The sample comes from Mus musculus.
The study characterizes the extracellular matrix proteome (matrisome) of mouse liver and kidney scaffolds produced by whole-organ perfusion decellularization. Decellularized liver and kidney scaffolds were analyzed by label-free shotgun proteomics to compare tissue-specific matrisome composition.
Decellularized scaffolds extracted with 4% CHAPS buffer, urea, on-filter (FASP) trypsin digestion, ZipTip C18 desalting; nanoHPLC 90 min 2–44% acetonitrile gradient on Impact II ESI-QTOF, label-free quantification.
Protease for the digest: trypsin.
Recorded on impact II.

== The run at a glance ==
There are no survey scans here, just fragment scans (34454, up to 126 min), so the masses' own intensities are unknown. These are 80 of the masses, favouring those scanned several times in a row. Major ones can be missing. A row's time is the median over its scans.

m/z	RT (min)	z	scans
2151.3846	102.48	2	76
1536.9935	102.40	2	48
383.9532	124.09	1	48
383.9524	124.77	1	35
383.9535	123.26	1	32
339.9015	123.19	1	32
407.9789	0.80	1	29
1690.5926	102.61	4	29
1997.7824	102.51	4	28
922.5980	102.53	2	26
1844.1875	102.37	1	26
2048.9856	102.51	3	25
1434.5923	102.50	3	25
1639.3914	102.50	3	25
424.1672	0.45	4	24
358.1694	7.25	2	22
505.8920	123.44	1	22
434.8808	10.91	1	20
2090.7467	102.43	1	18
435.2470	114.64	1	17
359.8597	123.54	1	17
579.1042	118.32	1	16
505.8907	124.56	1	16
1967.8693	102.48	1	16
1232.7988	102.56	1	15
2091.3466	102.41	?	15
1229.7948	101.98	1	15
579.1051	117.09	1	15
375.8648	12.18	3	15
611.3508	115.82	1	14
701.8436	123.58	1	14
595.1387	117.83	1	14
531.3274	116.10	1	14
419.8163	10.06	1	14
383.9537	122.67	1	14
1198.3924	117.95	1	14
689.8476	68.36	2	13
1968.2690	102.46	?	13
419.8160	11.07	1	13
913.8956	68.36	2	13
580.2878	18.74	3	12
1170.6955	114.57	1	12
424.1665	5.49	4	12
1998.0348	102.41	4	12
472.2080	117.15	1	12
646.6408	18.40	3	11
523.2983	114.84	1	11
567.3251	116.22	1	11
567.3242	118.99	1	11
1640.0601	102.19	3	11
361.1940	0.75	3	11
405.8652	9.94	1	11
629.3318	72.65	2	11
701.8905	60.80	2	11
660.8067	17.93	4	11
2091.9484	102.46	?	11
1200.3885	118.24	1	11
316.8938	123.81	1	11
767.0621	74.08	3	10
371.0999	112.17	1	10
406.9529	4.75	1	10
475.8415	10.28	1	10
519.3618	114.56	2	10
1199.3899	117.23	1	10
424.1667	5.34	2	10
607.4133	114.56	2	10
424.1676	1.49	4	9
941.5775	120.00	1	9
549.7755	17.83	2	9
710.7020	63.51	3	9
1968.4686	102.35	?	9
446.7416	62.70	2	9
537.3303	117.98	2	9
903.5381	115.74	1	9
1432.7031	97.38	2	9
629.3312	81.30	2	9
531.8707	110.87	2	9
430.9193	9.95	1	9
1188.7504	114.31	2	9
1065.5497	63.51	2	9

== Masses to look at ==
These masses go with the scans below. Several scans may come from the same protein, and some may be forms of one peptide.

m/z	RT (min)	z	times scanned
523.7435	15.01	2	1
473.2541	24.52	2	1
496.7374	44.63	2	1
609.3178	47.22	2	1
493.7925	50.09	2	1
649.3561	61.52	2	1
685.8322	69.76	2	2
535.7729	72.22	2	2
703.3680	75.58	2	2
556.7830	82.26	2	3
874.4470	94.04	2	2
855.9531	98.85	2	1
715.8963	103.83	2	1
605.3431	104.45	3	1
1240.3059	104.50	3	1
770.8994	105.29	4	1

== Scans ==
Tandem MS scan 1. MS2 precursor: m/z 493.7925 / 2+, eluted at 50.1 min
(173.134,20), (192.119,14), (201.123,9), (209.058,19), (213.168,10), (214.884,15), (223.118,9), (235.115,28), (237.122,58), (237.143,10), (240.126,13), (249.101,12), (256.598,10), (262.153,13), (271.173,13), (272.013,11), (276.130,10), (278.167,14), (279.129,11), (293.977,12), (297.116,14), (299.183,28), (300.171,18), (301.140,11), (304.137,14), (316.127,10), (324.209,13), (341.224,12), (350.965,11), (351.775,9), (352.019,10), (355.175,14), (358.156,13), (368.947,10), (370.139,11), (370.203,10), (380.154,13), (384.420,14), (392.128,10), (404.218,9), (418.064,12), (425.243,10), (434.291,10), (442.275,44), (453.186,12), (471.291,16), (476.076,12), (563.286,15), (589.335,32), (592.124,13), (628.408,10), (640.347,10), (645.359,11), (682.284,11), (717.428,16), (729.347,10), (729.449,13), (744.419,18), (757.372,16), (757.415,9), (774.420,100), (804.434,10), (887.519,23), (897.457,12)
Suggested sequence: VLGQFPAVR
P(correct): 98%
Protein: Collagen alpha-3(VI) chain (Col6a3, E9PWQ3)
Peaks accounted for: 425.243 = y4-NH3, 442.275 = y4, 589.335 = y5, 774.420 = y7, 887.519 = y8

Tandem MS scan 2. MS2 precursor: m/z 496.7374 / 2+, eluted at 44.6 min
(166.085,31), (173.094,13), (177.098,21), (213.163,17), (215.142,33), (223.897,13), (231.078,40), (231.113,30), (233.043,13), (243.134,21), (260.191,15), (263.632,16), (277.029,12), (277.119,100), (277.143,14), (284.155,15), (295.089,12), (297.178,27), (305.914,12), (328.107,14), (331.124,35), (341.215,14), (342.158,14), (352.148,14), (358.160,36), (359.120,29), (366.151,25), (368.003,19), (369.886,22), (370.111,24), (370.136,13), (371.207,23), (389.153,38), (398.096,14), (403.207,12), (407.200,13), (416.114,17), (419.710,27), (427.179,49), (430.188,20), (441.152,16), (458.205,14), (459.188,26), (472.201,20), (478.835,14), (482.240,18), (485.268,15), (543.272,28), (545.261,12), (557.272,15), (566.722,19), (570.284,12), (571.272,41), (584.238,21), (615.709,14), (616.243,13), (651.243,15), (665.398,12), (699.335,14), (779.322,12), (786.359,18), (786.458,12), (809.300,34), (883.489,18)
Suggested sequence: IEDNVQQF
P(correct): 98%
Protein: Collagen alpha-3(VI) chain (Col6a3, E9PWQ3)
Peaks accounted for: 166.085 = y1, 215.142 = a2, 243.134 = b2, 277.119 = y2-NH3, 358.160 = b3, 359.120 = int. EDN, 472.201 = b4, 571.272 = b5, 699.335 = b6

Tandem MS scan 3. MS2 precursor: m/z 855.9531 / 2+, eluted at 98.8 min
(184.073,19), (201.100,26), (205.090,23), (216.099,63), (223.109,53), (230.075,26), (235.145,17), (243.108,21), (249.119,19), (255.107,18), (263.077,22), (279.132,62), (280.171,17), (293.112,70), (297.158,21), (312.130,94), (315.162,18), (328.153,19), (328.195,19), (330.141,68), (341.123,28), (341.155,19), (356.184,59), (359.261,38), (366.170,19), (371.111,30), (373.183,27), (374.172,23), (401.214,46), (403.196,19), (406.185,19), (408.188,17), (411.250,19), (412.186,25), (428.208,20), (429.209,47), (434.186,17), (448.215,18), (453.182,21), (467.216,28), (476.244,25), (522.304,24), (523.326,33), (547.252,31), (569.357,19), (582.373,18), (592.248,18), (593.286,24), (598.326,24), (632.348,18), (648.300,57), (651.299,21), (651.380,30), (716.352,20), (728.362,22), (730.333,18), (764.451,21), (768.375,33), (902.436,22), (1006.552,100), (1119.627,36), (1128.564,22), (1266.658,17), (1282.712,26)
Suggested sequence: GGSQVYIGNALEYVLK
P(correct): 90%
Protein: Collagen alpha-3(VI) chain (Col6a3, E9PWQ3)
Peaks accounted for: 184.073 = b3-H2O, 243.108 = int. GNA, 312.130 = b4-H2O, 330.141 = b4, 359.261 = y3, 401.214 = a5, 412.186 = b5-NH3, 429.209 = b5, 448.215 = int. YIGN, 651.380 = y5, 764.451 = y6, 1006.552 = y9, 1119.627 = y10, 1282.712 = y11

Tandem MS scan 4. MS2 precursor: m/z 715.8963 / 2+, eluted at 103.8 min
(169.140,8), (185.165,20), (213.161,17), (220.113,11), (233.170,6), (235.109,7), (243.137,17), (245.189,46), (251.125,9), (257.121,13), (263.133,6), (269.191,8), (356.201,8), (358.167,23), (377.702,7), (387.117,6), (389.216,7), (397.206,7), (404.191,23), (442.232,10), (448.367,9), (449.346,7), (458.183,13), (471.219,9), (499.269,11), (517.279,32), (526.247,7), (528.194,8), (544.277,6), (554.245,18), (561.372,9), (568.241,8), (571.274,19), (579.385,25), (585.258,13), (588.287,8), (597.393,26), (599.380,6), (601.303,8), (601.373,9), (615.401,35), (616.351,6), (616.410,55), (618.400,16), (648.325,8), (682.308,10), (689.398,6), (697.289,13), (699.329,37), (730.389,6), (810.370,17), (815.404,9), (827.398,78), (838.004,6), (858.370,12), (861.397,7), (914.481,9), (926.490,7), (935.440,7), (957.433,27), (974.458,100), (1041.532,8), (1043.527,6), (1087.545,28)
Against scan 2, this peptide measures about 438.32 Da heavier. The peaks in common include that scan's b2, b3, b5 and b6.
Suggested sequence: IEDNVQQFLVLL
P(correct): 99%
Protein: Collagen alpha-3(VI) chain (Col6a3, E9PWQ3)
Peaks accounted for: 185.165 = int. LV-CO, 213.161 = int. LV, 243.137 = b2, 245.189 = y2, 358.167 = b3, 517.279 = int. QQFL, 554.245 = b5-NH3, 571.274 = b5, 682.308 = b6-NH3, 699.329 = b6, 810.370 = b7-NH3, 827.398 = b7, 957.433 = b8-NH3, 974.458 = b8, 1087.545 = b9

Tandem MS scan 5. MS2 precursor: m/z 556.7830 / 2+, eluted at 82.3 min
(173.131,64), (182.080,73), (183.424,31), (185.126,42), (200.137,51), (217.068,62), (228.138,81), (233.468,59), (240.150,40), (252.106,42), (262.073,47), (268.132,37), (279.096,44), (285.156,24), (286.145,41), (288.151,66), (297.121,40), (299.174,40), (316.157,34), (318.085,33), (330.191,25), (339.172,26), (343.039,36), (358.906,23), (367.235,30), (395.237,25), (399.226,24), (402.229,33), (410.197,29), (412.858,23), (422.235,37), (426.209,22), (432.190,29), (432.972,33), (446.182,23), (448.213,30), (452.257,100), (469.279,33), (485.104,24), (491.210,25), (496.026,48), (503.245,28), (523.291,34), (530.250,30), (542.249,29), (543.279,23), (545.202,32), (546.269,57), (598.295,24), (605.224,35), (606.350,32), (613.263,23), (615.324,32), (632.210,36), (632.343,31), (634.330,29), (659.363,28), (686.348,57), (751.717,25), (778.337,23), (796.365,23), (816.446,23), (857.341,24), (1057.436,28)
Suggested sequence: ALNLGYALDY
P(correct): 99%
Protein: Collagen alpha-3(VI) chain (Col6a3, E9PWQ3)
Peaks accounted for: 182.080 = y1, 185.126 = b2, 279.096 = y2-H2O, 285.156 = int. NLG, 299.174 = b3, 395.237 = b4-NH3, 410.197 = y3, 452.257 = b5-NH3, 469.279 = b5, 615.324 = b6-NH3, 632.343 = b6, 686.348 = b7-NH3, 816.446 = b8

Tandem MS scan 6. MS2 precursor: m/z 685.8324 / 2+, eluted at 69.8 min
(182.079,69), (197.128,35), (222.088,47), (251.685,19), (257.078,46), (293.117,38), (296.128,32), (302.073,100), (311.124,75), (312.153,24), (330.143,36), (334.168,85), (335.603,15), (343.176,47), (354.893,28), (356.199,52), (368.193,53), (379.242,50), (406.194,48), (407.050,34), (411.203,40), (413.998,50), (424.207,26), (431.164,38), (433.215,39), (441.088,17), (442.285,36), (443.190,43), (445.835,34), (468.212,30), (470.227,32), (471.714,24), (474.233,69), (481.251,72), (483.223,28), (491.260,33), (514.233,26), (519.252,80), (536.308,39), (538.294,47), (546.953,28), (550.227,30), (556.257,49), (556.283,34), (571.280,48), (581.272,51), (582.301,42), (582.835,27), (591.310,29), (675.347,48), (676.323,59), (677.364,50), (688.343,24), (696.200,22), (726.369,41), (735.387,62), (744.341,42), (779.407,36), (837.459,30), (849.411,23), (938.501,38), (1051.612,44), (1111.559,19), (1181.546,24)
Suggested sequence: GGSQVYIGNALEY
P(correct): 80%
Close rivals: something else - 20%
Protein: Collagen alpha-3(VI) chain (Col6a3, E9PWQ3), if the peptide is right
Peaks accounted for: 182.079 = y1, 293.117 = y2-H2O, 311.124 = y2, 330.143 = b4, 406.194 = y3-H2O, 411.203 = b5-H2O, 424.207 = y3, 688.343 = b7-NH3, 779.407 = y7

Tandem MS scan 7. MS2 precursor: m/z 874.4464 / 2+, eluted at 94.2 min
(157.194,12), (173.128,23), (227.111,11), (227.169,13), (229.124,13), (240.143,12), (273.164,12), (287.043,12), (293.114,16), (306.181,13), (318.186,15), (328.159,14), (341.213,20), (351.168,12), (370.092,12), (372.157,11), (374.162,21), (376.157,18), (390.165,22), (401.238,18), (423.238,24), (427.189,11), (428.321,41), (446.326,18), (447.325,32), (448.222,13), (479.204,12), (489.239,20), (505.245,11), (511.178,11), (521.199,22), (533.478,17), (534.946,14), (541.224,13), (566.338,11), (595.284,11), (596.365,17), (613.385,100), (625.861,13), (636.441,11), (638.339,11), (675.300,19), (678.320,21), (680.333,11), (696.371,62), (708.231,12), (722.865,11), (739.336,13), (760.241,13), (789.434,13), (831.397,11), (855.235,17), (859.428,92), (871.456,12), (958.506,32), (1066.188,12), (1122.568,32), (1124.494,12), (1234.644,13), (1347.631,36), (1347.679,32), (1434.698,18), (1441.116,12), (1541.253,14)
Suggested sequence: ISLSPEYVYSVSTFR
P(correct): 90%
Protein: Collagen alpha-3(VI) chain (Col6a3, E9PWQ3)
Peaks accounted for: 173.128 = a2, 372.157 = int. PEY-H2O, 390.165 = int. PEY, 401.238 = b4, 423.238 = y3, 489.239 = int. PEYV, 696.371 = y6, 739.336 = int. PEYVYS, 859.428 = y7, 871.456 = b8-H2O, 958.506 = y8, 1347.679 = y11, 1434.698 = y12

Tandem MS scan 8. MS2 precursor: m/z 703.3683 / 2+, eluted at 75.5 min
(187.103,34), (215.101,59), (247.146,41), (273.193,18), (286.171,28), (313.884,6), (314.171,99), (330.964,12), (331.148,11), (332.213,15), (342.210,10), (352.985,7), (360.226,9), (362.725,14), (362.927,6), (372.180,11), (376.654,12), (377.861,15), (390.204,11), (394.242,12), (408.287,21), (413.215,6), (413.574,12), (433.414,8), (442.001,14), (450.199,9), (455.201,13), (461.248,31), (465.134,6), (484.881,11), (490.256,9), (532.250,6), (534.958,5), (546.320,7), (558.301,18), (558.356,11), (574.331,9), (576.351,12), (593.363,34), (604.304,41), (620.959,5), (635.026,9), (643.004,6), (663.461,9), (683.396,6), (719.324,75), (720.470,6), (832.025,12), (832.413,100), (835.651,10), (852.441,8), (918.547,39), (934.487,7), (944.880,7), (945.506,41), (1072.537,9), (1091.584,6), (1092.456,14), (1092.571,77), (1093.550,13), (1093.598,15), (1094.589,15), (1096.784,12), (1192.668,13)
Suggested sequence: DVVFLIDGSEGVR
P(correct): 99%
Protein: Collagen alpha-3(VI) chain (Col6a3, E9PWQ3)
Peaks accounted for: 215.101 = b2, 247.146 = int. VF, 286.171 = a3, 314.171 = b3, 360.226 = int. VFL, 461.248 = b4, 574.331 = b5, 604.304 = y6, 719.324 = y7, 832.413 = y8, 945.506 = y9, 1092.571 = y10

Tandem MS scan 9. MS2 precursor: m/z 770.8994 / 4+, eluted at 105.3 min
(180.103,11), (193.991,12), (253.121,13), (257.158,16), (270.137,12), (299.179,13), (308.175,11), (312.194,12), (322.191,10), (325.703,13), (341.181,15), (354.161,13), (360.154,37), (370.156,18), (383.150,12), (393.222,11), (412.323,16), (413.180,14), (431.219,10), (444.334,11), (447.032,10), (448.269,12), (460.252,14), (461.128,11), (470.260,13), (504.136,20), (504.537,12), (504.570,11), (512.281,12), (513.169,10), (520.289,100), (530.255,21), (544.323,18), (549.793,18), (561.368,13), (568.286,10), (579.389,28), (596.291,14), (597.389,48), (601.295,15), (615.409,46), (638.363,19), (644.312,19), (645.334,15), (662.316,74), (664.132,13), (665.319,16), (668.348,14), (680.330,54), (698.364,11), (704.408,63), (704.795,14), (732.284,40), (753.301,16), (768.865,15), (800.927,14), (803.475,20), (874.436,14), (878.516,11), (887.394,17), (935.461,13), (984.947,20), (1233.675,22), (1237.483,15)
Suggested sequence: GIGIGNADISEMQTISFIPDFAVAIPTFR
P(correct): 60%
Close rivals: something else - 40%
Protein: Collagen alpha-3(VI) chain (Col6a3, E9PWQ3), if the peptide is right
Peaks accounted for: 312.194 = int. IPT, 322.191 = y2, 360.154 = int. PDF, 512.281 = b6, 520.289 = y4, 601.295 = int. PDFAVA, 680.330 = b8-H2O, 704.408 = y6, 803.475 = y7, 1233.675 = y11

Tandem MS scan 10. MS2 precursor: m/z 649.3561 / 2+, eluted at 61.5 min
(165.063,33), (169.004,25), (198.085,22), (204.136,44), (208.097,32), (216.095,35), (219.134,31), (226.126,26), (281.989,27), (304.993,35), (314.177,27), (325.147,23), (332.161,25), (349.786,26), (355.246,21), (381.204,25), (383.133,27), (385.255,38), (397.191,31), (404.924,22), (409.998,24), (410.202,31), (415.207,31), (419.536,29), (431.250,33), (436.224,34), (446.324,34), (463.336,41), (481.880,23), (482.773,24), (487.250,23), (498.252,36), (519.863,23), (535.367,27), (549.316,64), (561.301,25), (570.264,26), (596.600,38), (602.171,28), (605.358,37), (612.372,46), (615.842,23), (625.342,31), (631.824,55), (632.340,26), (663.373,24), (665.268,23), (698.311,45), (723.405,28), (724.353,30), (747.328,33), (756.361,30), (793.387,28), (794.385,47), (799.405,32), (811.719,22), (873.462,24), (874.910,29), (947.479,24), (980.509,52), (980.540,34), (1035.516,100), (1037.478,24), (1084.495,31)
Suggested sequence: HAQVISSSGIVSL
P(correct): 35%
Close rivals: something else - 65%
Protein: Collagen alpha-3(VI) chain (Col6a3, E9PWQ3), if the peptide is right
Peaks accounted for: 219.134 = y2, 397.191 = b8-NH3++, 436.224 = b4, 549.316 = b5, 793.387 = b8-NH3, 980.509 = b10

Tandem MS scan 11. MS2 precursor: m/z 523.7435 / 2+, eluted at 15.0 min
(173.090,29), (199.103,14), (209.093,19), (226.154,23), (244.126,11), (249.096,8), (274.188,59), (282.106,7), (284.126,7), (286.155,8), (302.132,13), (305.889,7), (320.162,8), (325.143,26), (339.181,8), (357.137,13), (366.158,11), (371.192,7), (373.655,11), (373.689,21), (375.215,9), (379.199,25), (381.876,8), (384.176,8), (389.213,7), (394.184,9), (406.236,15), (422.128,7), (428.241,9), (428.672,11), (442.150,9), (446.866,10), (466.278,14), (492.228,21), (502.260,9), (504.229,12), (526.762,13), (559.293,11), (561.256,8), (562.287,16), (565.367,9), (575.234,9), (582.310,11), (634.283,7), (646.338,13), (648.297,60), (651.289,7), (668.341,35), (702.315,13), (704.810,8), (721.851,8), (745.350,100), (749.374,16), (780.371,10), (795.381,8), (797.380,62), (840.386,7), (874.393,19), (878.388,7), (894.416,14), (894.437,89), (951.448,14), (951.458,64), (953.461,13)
Suggested sequence: TAEPSGDDVR
P(correct): 99%
Protein: Collagen alpha-3(VI) chain (Col6a3, E9PWQ3)
Peaks accounted for: 173.090 = b2, 274.188 = y2, 284.126 = b3-H2O, 302.132 = b3, 389.213 = y3, 561.256 = y5, 648.297 = y6, 745.350 = y7, 874.393 = y8

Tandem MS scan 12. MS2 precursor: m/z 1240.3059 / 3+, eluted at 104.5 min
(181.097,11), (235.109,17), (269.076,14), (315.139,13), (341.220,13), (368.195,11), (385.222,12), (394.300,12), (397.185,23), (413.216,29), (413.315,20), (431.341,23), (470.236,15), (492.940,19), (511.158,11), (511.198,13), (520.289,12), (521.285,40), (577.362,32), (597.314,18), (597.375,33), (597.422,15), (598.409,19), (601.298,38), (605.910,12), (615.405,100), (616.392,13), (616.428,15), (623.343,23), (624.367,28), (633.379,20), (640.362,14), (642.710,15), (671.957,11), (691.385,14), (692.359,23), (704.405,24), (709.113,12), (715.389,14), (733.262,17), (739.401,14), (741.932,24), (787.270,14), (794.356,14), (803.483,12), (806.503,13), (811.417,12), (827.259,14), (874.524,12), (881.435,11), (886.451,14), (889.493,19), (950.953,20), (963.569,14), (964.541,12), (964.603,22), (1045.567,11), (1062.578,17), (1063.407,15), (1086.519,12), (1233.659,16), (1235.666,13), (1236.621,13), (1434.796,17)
Suggested sequence: QGGAVPIGIGIGNADISEM[Oxidation]QTISFIPDFAVAIPTFR
P(correct): 90%
Protein: Collagen alpha-3(VI) chain (Col6a3, E9PWQ3)
Peaks accounted for: 385.222 = a5, 413.216 = b5, 520.289 = y4, 623.343 = b7, 633.379 = y5, 704.405 = y6, 803.483 = y7, 874.524 = y8, 889.493 = y16-NH3++, 963.569 = b11, 1233.659 = y11

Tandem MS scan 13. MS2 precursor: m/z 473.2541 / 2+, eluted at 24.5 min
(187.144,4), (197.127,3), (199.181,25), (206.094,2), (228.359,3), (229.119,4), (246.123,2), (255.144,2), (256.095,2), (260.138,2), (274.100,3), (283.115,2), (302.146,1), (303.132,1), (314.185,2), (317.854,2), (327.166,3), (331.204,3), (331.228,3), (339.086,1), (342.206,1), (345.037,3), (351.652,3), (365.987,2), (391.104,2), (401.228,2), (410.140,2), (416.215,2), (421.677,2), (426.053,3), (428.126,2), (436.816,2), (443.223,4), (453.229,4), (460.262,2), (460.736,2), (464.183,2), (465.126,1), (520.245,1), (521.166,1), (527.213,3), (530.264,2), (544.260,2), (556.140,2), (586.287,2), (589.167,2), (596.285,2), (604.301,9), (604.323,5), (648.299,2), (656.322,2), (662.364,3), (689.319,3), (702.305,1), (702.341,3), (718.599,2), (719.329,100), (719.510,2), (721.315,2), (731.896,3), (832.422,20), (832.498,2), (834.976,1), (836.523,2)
Against scan 8, the neutral mass is about 460.23 Da lighter. Recurring here: that scan's y6, y7 and y8.
Suggested sequence: LIDGSEGVR
P(correct): 95%
Protein: Collagen alpha-3(VI) chain (Col6a3, E9PWQ3)
Peaks accounted for: 199.181 = a2, 229.119 = int. ID, 314.185 = y3-NH3, 331.204 = y3, 342.206 = b3, 351.652 = y7-NH3++, 443.223 = y4-NH3, 530.264 = y5-NH3, 586.287 = y6-H2O, 604.301 = y6, 702.305 = y7-NH3, 719.329 = y7, 832.422 = y8

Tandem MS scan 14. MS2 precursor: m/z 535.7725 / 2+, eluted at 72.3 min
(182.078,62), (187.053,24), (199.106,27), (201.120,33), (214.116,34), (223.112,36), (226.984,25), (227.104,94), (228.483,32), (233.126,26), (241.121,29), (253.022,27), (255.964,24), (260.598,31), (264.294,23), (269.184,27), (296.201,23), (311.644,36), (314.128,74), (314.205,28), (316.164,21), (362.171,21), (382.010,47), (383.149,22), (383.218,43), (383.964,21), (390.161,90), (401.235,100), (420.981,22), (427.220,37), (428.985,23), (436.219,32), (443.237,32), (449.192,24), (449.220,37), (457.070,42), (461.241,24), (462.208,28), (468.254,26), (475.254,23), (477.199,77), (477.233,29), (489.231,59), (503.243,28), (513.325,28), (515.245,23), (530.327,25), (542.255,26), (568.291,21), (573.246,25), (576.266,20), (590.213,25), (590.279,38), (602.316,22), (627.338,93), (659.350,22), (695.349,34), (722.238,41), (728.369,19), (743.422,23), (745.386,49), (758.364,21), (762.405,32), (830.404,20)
Suggested sequence: ISLSPEYVY
P(correct): 98%
Protein: Collagen alpha-3(VI) chain (Col6a3, E9PWQ3)
Peaks accounted for: 182.078 = y1, 201.120 = b2, 314.205 = b3, 383.218 = b4-H2O, 401.235 = b4, 573.246 = y4, 627.338 = b6

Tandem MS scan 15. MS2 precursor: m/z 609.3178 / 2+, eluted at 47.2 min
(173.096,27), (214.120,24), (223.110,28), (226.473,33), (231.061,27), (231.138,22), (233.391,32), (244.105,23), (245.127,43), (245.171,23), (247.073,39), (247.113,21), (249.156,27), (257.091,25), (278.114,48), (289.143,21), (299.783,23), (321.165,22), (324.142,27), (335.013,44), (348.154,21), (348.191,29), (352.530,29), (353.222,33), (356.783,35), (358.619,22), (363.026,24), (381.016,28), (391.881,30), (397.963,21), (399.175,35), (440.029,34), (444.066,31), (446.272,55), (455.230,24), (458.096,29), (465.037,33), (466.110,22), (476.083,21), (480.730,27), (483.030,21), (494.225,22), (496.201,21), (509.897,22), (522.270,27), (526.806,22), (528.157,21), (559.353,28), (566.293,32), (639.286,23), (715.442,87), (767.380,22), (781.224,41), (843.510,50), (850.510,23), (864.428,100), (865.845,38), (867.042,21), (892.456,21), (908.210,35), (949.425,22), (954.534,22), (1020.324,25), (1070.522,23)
Suggested sequence: MDQQGVISAIR
P(correct): 90%
Protein: Collagen alpha-3(VI) chain (Col6a3, E9PWQ3)
Peaks accounted for: 247.073 = b2, 446.272 = y4, 559.353 = y5, 715.442 = y7, 954.534 = y9-NH3

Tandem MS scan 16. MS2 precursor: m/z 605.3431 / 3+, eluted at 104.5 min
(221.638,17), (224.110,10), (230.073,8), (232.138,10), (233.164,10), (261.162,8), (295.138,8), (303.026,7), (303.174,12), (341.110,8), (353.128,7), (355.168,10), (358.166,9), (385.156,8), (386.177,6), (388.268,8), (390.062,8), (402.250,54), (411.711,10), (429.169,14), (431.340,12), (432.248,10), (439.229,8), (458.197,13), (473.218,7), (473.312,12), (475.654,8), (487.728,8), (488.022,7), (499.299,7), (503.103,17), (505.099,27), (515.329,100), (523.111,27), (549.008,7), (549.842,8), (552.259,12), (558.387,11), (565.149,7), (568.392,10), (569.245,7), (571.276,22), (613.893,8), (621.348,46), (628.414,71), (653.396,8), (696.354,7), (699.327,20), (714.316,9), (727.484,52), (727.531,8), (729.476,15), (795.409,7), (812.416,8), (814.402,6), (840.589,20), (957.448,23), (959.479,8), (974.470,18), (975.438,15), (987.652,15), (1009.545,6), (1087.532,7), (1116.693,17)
Compared with scan 4, this peptide measures about 383.23 Da heavier. The peaks in common include scan 4's b3, b5, b6, b8 and b9. Shifted by that mass: that scan's y2 to 628.414 (y6 here).
Suggested sequence: IEDNVQQFLVLLVAGR
P(correct): 99%
Protein: Collagen alpha-3(VI) chain (Col6a3, E9PWQ3)
Peaks accounted for: 232.138 = y2, 233.164 = int. FL-CO, 261.162 = int. FL, 303.174 = y3, 358.166 = b3, 402.250 = y4, 473.312 = int. FLVL, 515.329 = y5, 549.842 = y10-NH3++, 571.276 = b5, 628.414 = y6, 699.327 = b6, 727.484 = y7, 957.448 = b8-NH3, 974.470 = b8, 987.652 = y9, 1087.532 = b9

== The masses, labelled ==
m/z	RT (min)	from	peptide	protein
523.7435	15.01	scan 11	TAEPSGDDVR	Col6a3
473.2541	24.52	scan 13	LIDGSEGVR	Col6a3
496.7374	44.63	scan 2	IEDNVQQF	Col6a3
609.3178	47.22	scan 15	MDQQGVISAIR	Col6a3
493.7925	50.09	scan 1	VLGQFPAVR	Col6a3
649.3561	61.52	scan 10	HAQVISSSGIVSL (only a guess)	Col6a3, if the peptide is right
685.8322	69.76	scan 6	GGSQVYIGNALEY (uncertain)	Col6a3, if the peptide is right
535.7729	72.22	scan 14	ISLSPEYVY	Col6a3
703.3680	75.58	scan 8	DVVFLIDGSEGVR	Col6a3
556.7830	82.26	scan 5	ALNLGYALDY	Col6a3
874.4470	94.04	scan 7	ISLSPEYVYSVSTFR	Col6a3
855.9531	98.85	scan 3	GGSQVYIGNALEYVLK	Col6a3
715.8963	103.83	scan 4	IEDNVQQFLVLL	Col6a3
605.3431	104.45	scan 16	IEDNVQQFLVLLVAGR	Col6a3
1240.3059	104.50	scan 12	QGGAVPIGIGIGNADISEM[Oxidation]QTISFIPDFAVAIPTFR	Col6a3
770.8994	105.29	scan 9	GIGIGNADISEMQTISFIPDFAVAIPTFR (uncertain)	Col6a3, if the peptide is right

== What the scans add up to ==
- Scans 1, 2, 3, 4, 5, 7, 8, 11, 12, 13, 14, 15 and 16: 13 peptides of Collagen alpha-3(VI) chain (Col6a3, E9PWQ3). These scans cover residues 847-855, 912-921, 935-950, 1026-1038, 1083-1093, 1137-1146, 1154-1189, 1303-1318 and 1378-1392 of its 3284 residues. Scans 6, 9 and 10 may belong here too.